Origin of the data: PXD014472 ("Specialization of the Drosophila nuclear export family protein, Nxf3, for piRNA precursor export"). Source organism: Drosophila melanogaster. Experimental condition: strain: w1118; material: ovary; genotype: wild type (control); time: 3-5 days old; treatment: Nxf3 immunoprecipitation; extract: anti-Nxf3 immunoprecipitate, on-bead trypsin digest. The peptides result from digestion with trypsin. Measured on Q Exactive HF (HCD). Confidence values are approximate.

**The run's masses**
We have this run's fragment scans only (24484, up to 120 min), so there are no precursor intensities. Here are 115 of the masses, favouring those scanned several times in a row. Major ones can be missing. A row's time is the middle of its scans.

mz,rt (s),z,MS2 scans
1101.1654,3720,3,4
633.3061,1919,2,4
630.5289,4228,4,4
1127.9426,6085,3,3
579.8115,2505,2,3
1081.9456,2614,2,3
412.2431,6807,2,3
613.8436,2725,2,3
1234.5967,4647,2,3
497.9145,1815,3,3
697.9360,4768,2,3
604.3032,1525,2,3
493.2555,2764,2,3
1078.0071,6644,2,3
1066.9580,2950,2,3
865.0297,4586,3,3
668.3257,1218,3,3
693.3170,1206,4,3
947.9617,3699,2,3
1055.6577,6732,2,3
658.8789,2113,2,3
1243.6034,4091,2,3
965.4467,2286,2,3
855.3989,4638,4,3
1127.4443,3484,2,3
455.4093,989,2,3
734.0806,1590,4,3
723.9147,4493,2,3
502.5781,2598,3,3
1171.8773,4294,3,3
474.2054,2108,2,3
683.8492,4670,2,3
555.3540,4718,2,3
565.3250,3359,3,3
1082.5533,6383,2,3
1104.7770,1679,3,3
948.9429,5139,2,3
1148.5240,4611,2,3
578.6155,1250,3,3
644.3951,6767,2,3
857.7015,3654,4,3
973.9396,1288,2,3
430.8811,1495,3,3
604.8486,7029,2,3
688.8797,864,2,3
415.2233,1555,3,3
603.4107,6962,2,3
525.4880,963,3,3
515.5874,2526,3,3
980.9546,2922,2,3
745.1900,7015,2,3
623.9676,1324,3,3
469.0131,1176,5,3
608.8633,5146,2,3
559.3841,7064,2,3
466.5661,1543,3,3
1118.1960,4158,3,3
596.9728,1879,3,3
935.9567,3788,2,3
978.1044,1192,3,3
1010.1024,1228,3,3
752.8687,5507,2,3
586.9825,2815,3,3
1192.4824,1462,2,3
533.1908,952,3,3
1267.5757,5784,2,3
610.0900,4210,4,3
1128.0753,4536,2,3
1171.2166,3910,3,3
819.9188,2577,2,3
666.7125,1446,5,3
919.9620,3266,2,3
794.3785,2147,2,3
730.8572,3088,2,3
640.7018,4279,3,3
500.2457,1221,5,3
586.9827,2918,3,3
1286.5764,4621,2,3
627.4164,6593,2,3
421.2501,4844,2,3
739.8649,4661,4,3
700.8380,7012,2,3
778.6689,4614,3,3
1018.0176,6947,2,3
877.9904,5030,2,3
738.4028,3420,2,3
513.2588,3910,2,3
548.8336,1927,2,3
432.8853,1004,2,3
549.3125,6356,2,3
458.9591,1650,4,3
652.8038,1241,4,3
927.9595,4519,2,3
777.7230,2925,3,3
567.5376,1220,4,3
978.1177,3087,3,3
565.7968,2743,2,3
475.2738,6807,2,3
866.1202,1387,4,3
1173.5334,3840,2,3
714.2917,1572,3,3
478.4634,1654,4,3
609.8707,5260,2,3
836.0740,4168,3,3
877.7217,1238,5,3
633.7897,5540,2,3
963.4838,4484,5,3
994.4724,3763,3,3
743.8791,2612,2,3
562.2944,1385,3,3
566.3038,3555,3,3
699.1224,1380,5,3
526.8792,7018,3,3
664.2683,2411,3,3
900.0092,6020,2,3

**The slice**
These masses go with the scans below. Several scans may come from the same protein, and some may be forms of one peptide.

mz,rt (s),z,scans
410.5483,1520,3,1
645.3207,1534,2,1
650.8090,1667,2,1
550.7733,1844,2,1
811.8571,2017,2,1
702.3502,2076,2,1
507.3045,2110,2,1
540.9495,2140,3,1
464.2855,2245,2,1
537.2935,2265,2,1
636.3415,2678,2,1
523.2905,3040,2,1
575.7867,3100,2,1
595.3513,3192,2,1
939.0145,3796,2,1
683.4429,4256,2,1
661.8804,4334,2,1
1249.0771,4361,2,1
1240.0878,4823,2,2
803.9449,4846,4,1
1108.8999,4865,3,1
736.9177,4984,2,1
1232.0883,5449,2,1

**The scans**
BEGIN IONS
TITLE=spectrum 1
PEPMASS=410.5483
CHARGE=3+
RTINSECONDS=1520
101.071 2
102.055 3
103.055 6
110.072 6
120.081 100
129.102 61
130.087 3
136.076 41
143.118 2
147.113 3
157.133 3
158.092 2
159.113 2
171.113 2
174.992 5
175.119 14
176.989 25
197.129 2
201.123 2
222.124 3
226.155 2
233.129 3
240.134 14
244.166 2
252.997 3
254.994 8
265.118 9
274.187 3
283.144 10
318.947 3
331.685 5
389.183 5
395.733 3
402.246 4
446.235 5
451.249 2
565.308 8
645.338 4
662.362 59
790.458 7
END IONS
Peptide candidates:
* FYEKPYQVR (confidence 99%)
Protein: Mitochondrial ribosomal protein S21, isoform A (mRpS21, Q8I0J3)
Ion assignments:
175.119 y1
274.187 y2
402.246 y3
565.308 y4
662.362 y5
331.685 y5++
790.458 y6
395.733 y6++
158.092 y1-NH3
645.338 y5-NH3
451.249 y7-H2O++
283.144 a2
226.155 KP internal
389.183 PYQ internal
101.071 imm(Q)
102.055 imm(E)
120.081 imm(F)
136.076 imm(Y)

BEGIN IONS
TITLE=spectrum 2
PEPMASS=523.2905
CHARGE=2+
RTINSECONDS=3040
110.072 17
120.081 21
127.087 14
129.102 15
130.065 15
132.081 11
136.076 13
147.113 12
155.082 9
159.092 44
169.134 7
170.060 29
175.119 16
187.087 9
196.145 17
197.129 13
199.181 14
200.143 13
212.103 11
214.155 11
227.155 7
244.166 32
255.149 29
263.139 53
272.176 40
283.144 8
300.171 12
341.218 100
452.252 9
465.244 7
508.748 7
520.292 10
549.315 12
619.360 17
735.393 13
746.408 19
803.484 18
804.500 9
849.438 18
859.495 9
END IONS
Peptide candidates:
* WLLYEPPK (confidence 98%)
Protein: Bifunctional lysine-specific demethylase and histidyl-hydroxylase NO66 (NO66, Q7K4H4)
Ion assignments:
147.113 y1
244.166 y2
341.218 y3
746.408 y6
859.495 y7
300.171 b2
129.102 y1-H2O
452.252 y4-H2O
272.176 a2
136.076 imm(Y)
159.092 imm(W)

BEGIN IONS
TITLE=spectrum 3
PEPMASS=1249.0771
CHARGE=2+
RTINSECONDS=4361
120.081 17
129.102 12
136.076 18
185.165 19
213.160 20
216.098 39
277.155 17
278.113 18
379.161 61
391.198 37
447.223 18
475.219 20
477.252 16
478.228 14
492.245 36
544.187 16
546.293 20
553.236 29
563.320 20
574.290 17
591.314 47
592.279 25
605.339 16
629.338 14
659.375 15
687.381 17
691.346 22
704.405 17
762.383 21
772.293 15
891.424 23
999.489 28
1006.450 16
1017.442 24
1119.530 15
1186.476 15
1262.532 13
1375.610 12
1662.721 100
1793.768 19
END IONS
Peptide candidates:
* LVTNYLMPSEDDIDEAVDQMAK (confidence 99%)
Protein: Bifunctional lysine-specific demethylase and histidyl-hydroxylase NO66 (NO66, Q7K4H4)
Ion assignments:
477.252 y4
592.279 y5
691.346 y6
762.383 y7
891.424 y8
1006.450 y9
1119.530 y10
1662.721 y15
1793.768 y16
213.160 b2
591.314 b5
704.405 b6
129.102 y1-H2O
574.290 b5-NH3
687.381 b6-NH3
185.165 a2
563.320 a5
216.098 TN internal
277.155 YL internal
278.113 NY internal
379.161 TNY internal
391.198 NYL internal
478.228 VTNY internal
492.245 TNYL internal
544.187 PSEDD internal
136.076 imm(Y)

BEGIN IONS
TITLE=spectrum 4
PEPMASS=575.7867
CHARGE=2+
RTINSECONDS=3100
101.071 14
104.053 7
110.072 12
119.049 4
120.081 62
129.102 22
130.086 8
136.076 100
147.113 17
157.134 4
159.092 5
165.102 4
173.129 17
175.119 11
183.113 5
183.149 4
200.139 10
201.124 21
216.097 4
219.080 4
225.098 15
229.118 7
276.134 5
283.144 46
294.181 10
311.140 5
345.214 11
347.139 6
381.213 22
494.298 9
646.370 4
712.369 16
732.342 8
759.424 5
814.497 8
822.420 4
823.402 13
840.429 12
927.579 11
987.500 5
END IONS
Peptide candidates:
* YFQSMISFK (confidence 99%)
Protein: Bifunctional lysine-specific demethylase and histidyl-hydroxylase NO66 (NO66, Q7K4H4)
Ion assignments:
147.113 y1
294.181 y2
381.213 y3
494.298 y4
712.369 y6
840.429 y7
987.500 y8
311.140 b2
129.102 y1-H2O
130.086 y1-NH3
822.420 y7-H2O
823.402 y7-NH3
283.144 a2
173.129 IS-CO internal
183.113 IS-H2O internal
201.124 IS internal
216.097 QS internal
219.080 SM internal
276.134 FQ internal
347.139 QSM internal
101.071 imm(Q)
104.053 imm(M)
120.081 imm(F)
136.076 imm(Y)

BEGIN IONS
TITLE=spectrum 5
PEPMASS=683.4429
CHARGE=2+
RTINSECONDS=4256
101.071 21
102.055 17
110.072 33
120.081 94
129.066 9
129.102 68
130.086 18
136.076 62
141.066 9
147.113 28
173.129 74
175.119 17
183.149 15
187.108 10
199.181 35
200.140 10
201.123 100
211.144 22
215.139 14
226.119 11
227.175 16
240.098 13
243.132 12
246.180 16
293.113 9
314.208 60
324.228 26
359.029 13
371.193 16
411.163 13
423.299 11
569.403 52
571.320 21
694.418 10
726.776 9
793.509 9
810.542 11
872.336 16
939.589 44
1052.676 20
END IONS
Peptide candidates:
* SLLIEQLPLIVK (confidence 99%)
Protein: Cullin-associated NEDD8-dissociated protein 1 (Cand1, Q9VKY2)
Ion assignments:
147.113 y1
246.180 y2
569.403 y5
810.542 y7
939.589 y8
1052.676 y9
201.123 b2
314.208 b3
129.102 y1-H2O
130.086 y1-NH3
793.509 y7-NH3
173.129 a2
183.149 LP-CO internal
199.181 LL-CO internal
211.144 LP internal
215.139 IE-CO internal
227.175 LL internal
243.132 IE internal
324.228 LPL internal
371.193 IEQ internal
423.299 PLIV internal
101.071 imm(Q)
102.055 imm(E)

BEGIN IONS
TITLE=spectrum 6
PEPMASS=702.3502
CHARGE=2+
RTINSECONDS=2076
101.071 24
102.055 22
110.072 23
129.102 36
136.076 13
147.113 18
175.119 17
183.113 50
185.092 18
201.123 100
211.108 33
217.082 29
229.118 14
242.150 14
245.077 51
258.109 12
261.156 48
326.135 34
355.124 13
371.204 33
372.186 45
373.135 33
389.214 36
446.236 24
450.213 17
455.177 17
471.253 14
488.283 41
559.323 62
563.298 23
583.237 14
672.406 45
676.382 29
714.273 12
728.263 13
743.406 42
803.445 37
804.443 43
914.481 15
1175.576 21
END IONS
Peptide candidates:
* EVDEQMLAVQNK (confidence 99%)
Protein: Tubulin beta-3 chain (betaTub60D, P08841)
Ion assignments:
147.113 y1
261.156 y2
389.214 y3
488.283 y4
559.323 y5
672.406 y6
803.445 y7
1175.576 y10
229.118 b2
129.102 y1-H2O
371.204 y3-H2O
372.186 y3-NH3
471.253 y4-NH3
914.481 y8-NH3
211.108 b2-H2O
326.135 b3-H2O
455.177 b4-H2O
583.237 b5-H2O
714.273 b6-H2O
102.055 a1
201.123 a2
245.077 DE internal
258.109 EQ internal
355.124 DEQ-H2O internal
373.135 DEQ internal
101.071 imm(Q)
Probably co-isolated: SEMDHQILGM[Oxidation]AR, 2+, precursor 702.33. Ions: y1 175.119, b2 217.082, y4 450.213, y5 563.298, y6 676.382, b6 728.263, y7 804.443

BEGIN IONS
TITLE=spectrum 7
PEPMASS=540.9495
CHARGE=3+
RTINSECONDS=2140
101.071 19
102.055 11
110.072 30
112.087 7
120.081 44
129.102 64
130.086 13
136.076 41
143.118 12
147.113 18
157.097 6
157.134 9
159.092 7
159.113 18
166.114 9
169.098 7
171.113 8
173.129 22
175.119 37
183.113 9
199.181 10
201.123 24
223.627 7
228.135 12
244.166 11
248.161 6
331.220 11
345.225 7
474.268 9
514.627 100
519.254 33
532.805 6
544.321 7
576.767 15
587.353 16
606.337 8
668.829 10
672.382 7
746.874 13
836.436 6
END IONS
Peptide candidates:
* KGVAIN[Deamidated]FITDDDRR (confidence 98%)
Protein: Eukaryotic initiation factor 4A (eIF4A, Q02748)
Ion assignments:
175.119 y1
331.220 y2
166.114 y2++
223.627 y3++
519.254 y8++
576.767 y9++
668.829 y11++
746.874 y13++
169.098 b2-NH3
228.135 GVA internal
112.087 imm(R-NH3)
120.081 imm(F)

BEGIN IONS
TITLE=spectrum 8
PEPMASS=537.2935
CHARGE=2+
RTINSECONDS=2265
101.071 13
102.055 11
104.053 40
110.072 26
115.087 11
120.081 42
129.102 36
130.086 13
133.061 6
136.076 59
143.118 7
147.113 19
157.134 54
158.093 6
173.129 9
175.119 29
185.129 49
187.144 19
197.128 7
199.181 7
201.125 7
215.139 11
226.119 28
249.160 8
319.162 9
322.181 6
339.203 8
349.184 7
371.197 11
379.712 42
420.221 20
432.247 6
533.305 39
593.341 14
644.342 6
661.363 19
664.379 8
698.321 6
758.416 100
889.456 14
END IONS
Peptide candidates:
* ALMPQLASSR (confidence 99%)
Protein: Cullin-associated NEDD8-dissociated protein 1 (Cand1, Q9VKY2)
Ion assignments:
175.119 y1
349.184 y3
420.221 y4
533.305 y5
661.363 y6
758.416 y7
379.712 y7++
889.456 y8
185.129 b2
158.093 y1-NH3
644.342 y6-NH3
322.181 y6-H2O++
371.197 y7-NH3++
157.134 a2
226.119 PQ internal
339.203 PQL internal
101.071 imm(Q)
104.053 imm(M)

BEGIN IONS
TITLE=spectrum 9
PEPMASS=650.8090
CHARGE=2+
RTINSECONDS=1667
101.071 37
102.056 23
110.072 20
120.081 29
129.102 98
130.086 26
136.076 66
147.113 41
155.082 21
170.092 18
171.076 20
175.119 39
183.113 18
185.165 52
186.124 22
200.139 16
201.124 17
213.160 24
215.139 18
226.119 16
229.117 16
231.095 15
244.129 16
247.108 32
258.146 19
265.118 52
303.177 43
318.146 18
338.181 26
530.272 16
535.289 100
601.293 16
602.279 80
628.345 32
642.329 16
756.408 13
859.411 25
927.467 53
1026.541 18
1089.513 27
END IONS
Peptide candidates:
* EYASTVDPGYAK (confidence 60%)
Protein: DNA replication licensing factor Mcm3 (Mcm3, Q9XYU1), if the peptide is right
Ion assignments:
147.113 y1
535.289 y5
129.102 y1-H2O
130.086 y1-NH3
200.139 y2-H2O
201.124 y2-NH3
102.056 a1
265.118 a2
318.146 PGY internal
136.076 imm(Y)

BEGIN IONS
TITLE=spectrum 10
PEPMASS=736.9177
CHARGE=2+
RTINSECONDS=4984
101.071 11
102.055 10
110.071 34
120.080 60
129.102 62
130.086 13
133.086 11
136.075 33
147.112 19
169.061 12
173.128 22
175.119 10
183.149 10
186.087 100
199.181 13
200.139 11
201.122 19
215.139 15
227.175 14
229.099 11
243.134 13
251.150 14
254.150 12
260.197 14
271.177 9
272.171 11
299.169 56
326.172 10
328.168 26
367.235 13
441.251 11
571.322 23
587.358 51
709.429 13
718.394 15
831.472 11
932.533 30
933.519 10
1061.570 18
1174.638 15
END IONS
Peptide candidates:
* ANLLETLMPMVLK (confidence 99%)
Protein: Bifunctional lysine-specific demethylase and histidyl-hydroxylase NO66 (NO66, Q7K4H4)
Ion assignments:
147.112 y1
260.197 y2
587.358 y5
718.394 y6
831.472 y7
932.533 y8
1061.570 y9
1174.638 y10
186.087 b2
299.169 b3
129.102 y1-H2O
130.086 y1-NH3
169.061 b2-NH3
271.177 a3
199.181 LL-CO internal
215.139 TL internal
227.175 LL internal
229.099 MP internal
243.134 LE internal
328.168 PMV internal
441.251 PMVL internal
102.055 imm(E)

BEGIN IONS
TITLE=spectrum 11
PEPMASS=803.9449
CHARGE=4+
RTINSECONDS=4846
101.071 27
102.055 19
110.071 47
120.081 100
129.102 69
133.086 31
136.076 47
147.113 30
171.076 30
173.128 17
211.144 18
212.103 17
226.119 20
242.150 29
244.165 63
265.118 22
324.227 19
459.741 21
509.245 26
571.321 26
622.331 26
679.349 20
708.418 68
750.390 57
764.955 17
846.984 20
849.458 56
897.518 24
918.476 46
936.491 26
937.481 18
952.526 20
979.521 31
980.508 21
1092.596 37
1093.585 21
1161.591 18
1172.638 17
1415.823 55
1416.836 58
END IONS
Peptide candidates:
* AAASHALGAVSVGSLQTYLPLILHEIEVQPK (confidence 90%)
Protein: Cullin-associated NEDD8-dissociated protein 1 (Cand1, Q9VKY2)
Ion assignments:
147.113 y1
244.165 y2
979.521 y8
1415.823 y12
708.418 y12++
764.955 y13++
509.245 b6
622.331 b7
679.349 b8
750.390 b9
849.458 b10
936.491 b11
129.102 y1-H2O
952.526 y16-NH3++
918.476 b11-H2O
459.741 b11-H2O++
1161.591 b14-H2O
211.144 LP internal
226.119 QP internal
242.150 LQ internal
265.118 TY internal
324.227 LPL internal
101.071 imm(Q)
102.055 imm(E)
110.071 imm(H)
136.076 imm(Y)
1416.836 y12 M+1

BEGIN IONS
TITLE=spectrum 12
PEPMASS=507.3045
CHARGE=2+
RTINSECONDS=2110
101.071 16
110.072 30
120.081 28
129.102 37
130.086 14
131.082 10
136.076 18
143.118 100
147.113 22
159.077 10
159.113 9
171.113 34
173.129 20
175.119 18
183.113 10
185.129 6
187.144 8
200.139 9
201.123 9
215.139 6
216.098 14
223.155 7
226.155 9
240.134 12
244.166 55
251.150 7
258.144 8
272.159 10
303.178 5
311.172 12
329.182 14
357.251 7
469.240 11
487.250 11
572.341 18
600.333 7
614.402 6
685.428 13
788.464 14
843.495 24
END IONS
Peptide candidates:
* AVSALSQIPK (confidence 99%)
Protein: Cullin-associated NEDD8-dissociated protein 1 (Cand1, Q9VKY2)
Ion assignments:
147.113 y1
244.166 y2
357.251 y3
572.341 y5
685.428 y6
843.495 y8
171.113 b2
258.144 b3
329.182 b4
129.102 y1-H2O
130.086 y1-NH3
226.155 y2-H2O
240.134 b3-H2O
311.172 b4-H2O
143.118 a2
131.082 SA-CO internal
159.077 SA internal
173.129 LS-CO internal
183.113 LS-H2O internal
185.129 AL internal
201.123 LS internal
216.098 SQ internal
272.159 SAL internal
101.071 imm(Q)

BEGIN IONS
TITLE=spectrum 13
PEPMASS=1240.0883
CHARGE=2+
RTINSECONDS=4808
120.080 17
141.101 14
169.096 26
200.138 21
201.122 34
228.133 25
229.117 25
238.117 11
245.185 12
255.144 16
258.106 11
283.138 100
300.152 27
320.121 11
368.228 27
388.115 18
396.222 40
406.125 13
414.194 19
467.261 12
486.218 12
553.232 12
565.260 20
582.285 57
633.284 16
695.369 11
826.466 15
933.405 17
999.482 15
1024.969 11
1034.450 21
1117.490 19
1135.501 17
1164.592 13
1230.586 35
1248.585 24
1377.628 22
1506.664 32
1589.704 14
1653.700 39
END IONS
Peptide candidates:
* DIEQFYHTTIEEM[Oxidation]PANIADLI (confidence 99%)
Protein: Eukaryotic initiation factor 4A (eIF4A, Q02748)
Ion assignments:
245.185 y2
826.466 y8
229.117 b2
486.218 b4
633.284 b5
933.405 b7
1034.450 b8
1135.501 b9
1248.585 b10
1377.628 b11
1506.664 b12
1653.700 b13
1024.969 b17++
1117.490 b9-H2O
1589.704 b13-CH4SO
201.122 a2
141.101 PA-CO internal
169.096 PA internal
200.138 NI-CO internal
228.133 NI internal
258.106 EQ internal
283.138 PAN internal
300.152 IAD internal
388.115 EEM[Oxidation]-H2O internal
396.222 PANI internal
406.125 EEM[Oxidation] internal
414.194 NIAD internal
467.261 PANIA internal
582.285 PANIAD internal
120.080 imm(F)

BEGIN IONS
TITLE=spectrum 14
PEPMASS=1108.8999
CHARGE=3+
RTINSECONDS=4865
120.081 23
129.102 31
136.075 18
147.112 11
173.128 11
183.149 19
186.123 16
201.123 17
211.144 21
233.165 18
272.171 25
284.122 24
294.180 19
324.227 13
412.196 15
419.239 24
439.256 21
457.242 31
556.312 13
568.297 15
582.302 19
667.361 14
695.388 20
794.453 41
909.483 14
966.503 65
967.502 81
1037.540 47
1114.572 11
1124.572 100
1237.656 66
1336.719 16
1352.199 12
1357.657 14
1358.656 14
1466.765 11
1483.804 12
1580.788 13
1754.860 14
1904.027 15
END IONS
Peptide candidates:
* ISSGNYDQEQLGKPIIDEVLSAGDVLYFPR picked at isotope +1 (confidence 40%)
* ISSGNYDQ[Deamidated]EQLGKPIIDEVLSAGDVLYFPR (confidence 20%)
* ISSGNYDQEQ[Deamidated]LGKPIIDEVLSAGDVLYFPR (confidence 20%)
* ISSGN[Deamidated]YDQEQLGKPIIDEVLSAGDVLYFPR (confidence 10%)
Protein: Bifunctional lysine-specific demethylase and histidyl-hydroxylase NO66 (NO66, Q7K4H4)
Ion assignments for the first candidate:
272.171 y2
419.239 y3
582.302 y4
695.388 y5
794.453 y6
909.483 y7
966.503 y8
1037.540 y9
1124.572 y10
1237.656 y11
1336.719 y12
1580.788 y14
1904.027 y17
201.123 b2
173.128 a2
183.149 PI-CO internal
186.123 GK internal
211.144 PI internal
324.227 PII internal
439.256 PIID internal
568.297 PIIDE internal
667.361 PIIDEV internal
120.081 imm(F)
136.075 imm(Y)
967.502 y8 M+1

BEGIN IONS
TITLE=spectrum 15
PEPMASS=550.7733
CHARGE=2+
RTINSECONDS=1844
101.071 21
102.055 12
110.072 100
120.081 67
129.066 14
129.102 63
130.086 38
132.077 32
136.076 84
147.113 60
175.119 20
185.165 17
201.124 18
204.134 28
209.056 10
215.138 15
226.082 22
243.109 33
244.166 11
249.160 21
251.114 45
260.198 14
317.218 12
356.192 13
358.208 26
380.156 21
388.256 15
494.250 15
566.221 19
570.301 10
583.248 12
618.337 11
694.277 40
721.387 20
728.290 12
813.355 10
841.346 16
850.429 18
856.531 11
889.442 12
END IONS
Peptide candidates:
* [Acetyl]-AHEGEQFIK (confidence 99%)
Protein: DNA replication licensing factor Mcm3 (Mcm3, Q9XYU1)
Ion assignments:
147.113 y1
260.198 y2
721.387 y6
850.429 y7
494.250 y8++
251.114 b2
380.156 b3
566.221 b5
694.277 b6
841.346 b7
129.102 y1-H2O
130.086 y1-NH3
813.355 a7
101.071 imm(Q)
102.055 imm(E)
110.072 imm(H)
120.081 imm(F)

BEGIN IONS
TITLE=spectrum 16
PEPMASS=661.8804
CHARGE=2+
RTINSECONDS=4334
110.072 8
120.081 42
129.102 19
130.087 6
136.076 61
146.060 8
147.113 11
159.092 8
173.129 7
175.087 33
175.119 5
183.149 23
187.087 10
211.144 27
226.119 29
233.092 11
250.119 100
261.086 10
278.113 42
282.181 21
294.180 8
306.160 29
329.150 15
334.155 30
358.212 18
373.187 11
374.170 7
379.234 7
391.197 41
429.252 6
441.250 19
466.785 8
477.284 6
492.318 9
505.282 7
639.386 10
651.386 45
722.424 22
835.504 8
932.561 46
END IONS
Peptide candidates:
* NYLPLAPIFFK (confidence 99%)
Protein: AP-3 complex subunit delta (g, P54362)
Ion assignments:
147.113 y1
294.180 y2
441.250 y3
651.386 y5
722.424 y6
835.504 y7
932.561 y8
466.785 y8++
278.113 b2
391.197 b3
129.102 y1-H2O
130.087 y1-NH3
261.086 b2-NH3
373.187 b3-H2O
374.170 b3-NH3
250.119 a2
183.149 LP-CO internal
211.144 LP internal
282.181 PLA internal
358.212 PIF internal
379.234 PLAP internal
429.252 APIF internal
492.318 PLAPI internal
505.282 PIFF internal
639.386 PLAPIF internal
120.081 imm(F)
136.076 imm(Y)

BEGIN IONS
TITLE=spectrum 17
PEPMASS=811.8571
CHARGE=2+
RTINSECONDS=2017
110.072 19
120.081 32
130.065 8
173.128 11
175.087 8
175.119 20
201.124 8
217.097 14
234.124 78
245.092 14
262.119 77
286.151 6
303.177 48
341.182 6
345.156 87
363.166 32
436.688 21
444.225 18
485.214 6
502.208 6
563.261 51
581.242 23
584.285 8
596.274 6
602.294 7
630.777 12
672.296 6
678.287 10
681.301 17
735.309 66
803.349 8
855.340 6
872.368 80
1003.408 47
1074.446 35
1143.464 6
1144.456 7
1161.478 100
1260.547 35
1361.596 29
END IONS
Peptide candidates:
* NFTVSAMHGDMEQR (confidence 99%)
Protein: Eukaryotic initiation factor 4A (eIF4A, Q02748)
Ion assignments:
175.119 y1
303.177 y2
563.261 y4
678.287 y5
735.309 y6
872.368 y7
436.688 y7++
1003.408 y8
502.208 y8++
1074.446 y9
1161.478 y10
581.242 y10++
1260.547 y11
630.777 y11++
1361.596 y12
681.301 y12++
262.119 b2
363.166 b3
286.151 y2-NH3
855.340 y7-NH3
1143.464 y10-H2O
1144.456 y10-NH3
672.296 y12-H2O++
245.092 b2-NH3
345.156 b3-H2O
444.225 b4-H2O
602.294 b6-H2O
234.124 a2
803.349 prec-NH3++
173.128 TV-CO internal
201.124 TV internal
110.072 imm(H)
120.081 imm(F)

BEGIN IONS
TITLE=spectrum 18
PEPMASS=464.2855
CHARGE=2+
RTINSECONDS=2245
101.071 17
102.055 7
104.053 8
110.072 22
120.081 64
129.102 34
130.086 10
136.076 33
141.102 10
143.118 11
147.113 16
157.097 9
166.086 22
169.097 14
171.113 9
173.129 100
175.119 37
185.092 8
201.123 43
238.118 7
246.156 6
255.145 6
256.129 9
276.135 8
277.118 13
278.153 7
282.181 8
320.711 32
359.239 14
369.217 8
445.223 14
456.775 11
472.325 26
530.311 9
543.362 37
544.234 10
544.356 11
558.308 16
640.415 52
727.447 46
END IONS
Peptide candidates:
* SLSPALIAR (confidence 99%)
Protein: Cullin-associated NEDD8-dissociated protein 1 (Cand1, Q9VKY2)
Ion assignments:
175.119 y1
246.156 y2
359.239 y3
472.325 y4
543.362 y5
640.415 y6
320.711 y6++
727.447 y7
201.123 b2
173.129 a2
141.102 PA-CO internal
157.097 SP-CO internal
169.097 PA internal
185.092 SP internal
238.118 SPA-H2O internal
256.129 SPA internal
282.181 PAL internal

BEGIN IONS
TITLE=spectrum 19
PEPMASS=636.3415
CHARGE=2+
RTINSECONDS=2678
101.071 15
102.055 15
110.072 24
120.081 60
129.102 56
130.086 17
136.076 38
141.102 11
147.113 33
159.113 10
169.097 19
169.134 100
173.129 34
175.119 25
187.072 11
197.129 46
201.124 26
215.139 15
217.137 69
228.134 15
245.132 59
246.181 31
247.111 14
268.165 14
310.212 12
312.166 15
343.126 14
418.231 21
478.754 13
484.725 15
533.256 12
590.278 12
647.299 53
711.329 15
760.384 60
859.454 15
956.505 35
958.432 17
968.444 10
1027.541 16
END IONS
Peptide candidates:
* LMAPVLGGN[Deamidated]GDVK (confidence 98%)
Protein: Cullin-associated NEDD8-dissociated protein 1 (Cand1, Q9VKY2)
Ion assignments:
147.113 y1
246.181 y2
418.231 y4
533.256 y5
590.278 y6
647.299 y7
760.384 y8
859.454 y9
956.505 y10
478.754 y10++
1027.541 y11
245.132 b2
129.102 y1-H2O
130.086 y1-NH3
217.137 a2
141.102 AP-CO internal
169.097 AP internal
169.134 PV-CO internal
197.129 PV internal
228.134 LGG internal
268.165 APV internal
310.212 PVL internal

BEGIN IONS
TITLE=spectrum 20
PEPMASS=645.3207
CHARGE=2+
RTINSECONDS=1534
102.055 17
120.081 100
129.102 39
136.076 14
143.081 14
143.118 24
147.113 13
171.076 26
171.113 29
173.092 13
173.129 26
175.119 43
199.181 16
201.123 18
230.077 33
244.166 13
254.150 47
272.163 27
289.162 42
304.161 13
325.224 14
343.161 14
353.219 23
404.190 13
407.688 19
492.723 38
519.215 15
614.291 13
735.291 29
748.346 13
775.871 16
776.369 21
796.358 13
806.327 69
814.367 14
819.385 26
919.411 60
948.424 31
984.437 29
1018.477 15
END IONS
Peptide candidates:
* VATVIATDDDNR (confidence 99%)
Protein: Sodium/potassium-transporting ATPase subunit alpha (Atpalpha, P13607)
Ion assignments:
175.119 y1
289.162 y2
404.190 y3
519.215 y4
735.291 y6
806.327 y7
919.411 y8
1018.477 y9
171.113 b2
272.163 b3
254.150 b3-H2O
353.219 b4-H2O
143.118 a2
244.166 a3
173.092 AT internal
173.129 TV-CO internal
201.123 TV internal
Probably co-isolated: NDIEAEESVER, 2+, precursor 645.79. Ions: b2 230.077, y2 304.161, b3 343.161, y6 748.346, y7 819.385, y8 948.424

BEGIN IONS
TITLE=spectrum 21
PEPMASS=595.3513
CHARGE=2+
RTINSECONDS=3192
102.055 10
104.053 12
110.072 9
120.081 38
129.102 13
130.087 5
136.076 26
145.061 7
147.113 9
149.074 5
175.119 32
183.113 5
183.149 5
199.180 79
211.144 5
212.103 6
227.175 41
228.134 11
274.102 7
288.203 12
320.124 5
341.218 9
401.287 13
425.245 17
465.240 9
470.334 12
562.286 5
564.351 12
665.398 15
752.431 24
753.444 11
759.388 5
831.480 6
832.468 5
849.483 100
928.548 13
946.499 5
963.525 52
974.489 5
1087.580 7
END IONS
Peptide candidates:
* LLNPSTYLIR (confidence 99%)
Protein: Bifunctional lysine-specific demethylase and histidyl-hydroxylase NO66 (NO66, Q7K4H4)
Ion assignments:
175.119 y1
288.203 y2
401.287 y3
564.351 y4
665.398 y5
752.431 y6
849.483 y7
425.245 y7++
963.525 y8
227.175 b2
341.218 b3
831.480 y7-H2O
946.499 y8-NH3
199.180 a2
212.103 NP internal
228.134 LN internal
562.286 PSTYL internal
136.076 imm(Y)

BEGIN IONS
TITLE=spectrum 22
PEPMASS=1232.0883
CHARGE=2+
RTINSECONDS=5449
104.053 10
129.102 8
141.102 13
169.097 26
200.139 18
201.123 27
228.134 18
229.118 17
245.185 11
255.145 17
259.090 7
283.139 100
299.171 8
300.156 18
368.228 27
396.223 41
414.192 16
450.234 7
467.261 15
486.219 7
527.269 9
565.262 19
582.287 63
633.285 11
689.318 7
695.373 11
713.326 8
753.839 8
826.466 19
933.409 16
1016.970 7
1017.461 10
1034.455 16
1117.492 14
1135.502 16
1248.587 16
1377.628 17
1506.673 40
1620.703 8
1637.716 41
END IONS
Against scan 13, the neutral mass is about 16.00 Da lighter. Recurring here: scan 13's b7, b8, b9, b10, b11, b12, y2 and y8. Shifted by that mass, divided by the ion's charge: scan 13's b13 to 1637.716, b17++ to 1016.970.
Peptide candidates:
* DIEQFYHTTIEEMPANIADLI (confidence 99%)
Protein: Eukaryotic initiation factor 4A (eIF4A, Q02748)
Ion assignments:
245.185 y2
826.466 y8
229.118 b2
486.219 b4
633.285 b5
933.409 b7
1034.455 b8
1135.502 b9
1248.587 b10
1377.628 b11
689.318 b11++
1506.673 b12
753.839 b12++
1637.716 b13
1016.970 b17++
1117.492 b9-H2O
201.123 a2
141.102 PA-CO internal
169.097 PA internal
200.139 NI-CO internal
228.134 NI internal
259.090 EE internal
283.139 PAN internal
299.171 ANI internal
300.156 IAD internal
396.223 PANI internal
467.261 PANIA internal
582.287 PANIAD internal
104.053 imm(M)

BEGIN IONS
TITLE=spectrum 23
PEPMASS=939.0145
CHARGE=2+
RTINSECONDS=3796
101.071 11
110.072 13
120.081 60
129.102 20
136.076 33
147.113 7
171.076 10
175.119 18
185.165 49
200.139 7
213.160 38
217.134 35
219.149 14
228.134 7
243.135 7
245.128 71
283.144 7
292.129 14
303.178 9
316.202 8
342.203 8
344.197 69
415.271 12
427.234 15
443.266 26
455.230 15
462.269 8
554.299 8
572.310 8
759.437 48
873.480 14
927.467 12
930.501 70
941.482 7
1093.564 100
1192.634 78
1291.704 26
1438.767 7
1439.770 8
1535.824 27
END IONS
Peptide candidates:
* VIEPFVVYGNPSLSSIR (confidence 99%)
Protein: RE33833p (RpL7-like, Q8SYU2)
Ion assignments:
175.119 y1
462.269 y4
759.437 y7
873.480 y8
930.501 y9
1093.564 y10
1192.634 y11
1291.704 y12
1438.767 y13
1535.824 y14
213.160 b2
342.203 b3
185.165 a2
217.134 PF-CO internal
243.135 IE internal
245.128 PF internal
344.197 PFV internal
443.266 PFVV internal
120.081 imm(F)
136.076 imm(Y)
1439.770 y13 M+1

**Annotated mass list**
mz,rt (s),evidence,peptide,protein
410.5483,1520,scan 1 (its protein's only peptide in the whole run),FYEKPYQVR,mRpS21 (rests on one peptide)
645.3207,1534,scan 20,VATVIATDDDNR,Atpalpha
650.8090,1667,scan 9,EYASTVDPGYAK (uncertain),"Mcm3, if the peptide is right"
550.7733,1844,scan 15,[Acetyl]-AHEGEQFIK,Mcm3
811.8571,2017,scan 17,NFTVSAMHGDMEQR,eIF4A
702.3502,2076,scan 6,EVDEQMLAVQNK,betaTub60D
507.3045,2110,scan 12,AVSALSQIPK,Cand1
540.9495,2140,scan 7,KGVAIN[Deamidated]FITDDDRR,eIF4A
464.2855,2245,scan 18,SLSPALIAR,Cand1
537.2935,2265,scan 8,ALMPQLASSR,Cand1
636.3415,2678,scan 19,LMAPVLGGN[Deamidated]GDVK,Cand1
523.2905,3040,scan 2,WLLYEPPK,NO66
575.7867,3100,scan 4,YFQSMISFK,NO66
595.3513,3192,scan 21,LLNPSTYLIR,NO66
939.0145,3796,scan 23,VIEPFVVYGNPSLSSIR,RpL7-like
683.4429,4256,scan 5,SLLIEQLPLIVK,Cand1
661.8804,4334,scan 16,NYLPLAPIFFK,g
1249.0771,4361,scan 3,LVTNYLMPSEDDIDEAVDQMAK,NO66
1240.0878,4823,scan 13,DIEQFYHTTIEEM[Oxidation]PANIADLI,eIF4A
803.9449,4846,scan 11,AAASHALGAVSVGSLQTYLPLILHEIEVQPK,Cand1
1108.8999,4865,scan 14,ISSGNYDQEQLGKPIIDEVLSAGDVLYFPR picked at isotope +1 (modification uncertain),NO66
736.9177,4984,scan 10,ANLLETLMPMVLK,NO66
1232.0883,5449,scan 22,DIEQFYHTTIEEMPANIADLI,eIF4A

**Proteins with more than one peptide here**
- Scans 2, 3, 4, 10, 14 and 21: 6 peptides of Bifunctional lysine-specific demethylase and histidyl-hydroxylase NO66 (NO66, Q7K4H4). These scans cover residues 248-256, 309-318, 368-375, 383-412, 440-452 and 495-516 of its 653 residues.
- Scans 5, 8, 11, 12, 18 and 19: 6 peptides of Cullin-associated NEDD8-dissociated protein 1 (Cand1, Q9VKY2). These scans cover residues 177-186, 370-378, 422-433, 778-790, 885-915 and 1195-1204 of its 1248 residues.
- Scans 7, 13, 17 and 22: 3 peptides of Eukaryotic initiation factor 4A (eIF4A, Q02748). These scans cover residues 293-306, 366-379 and 383-403 of its 403 residues.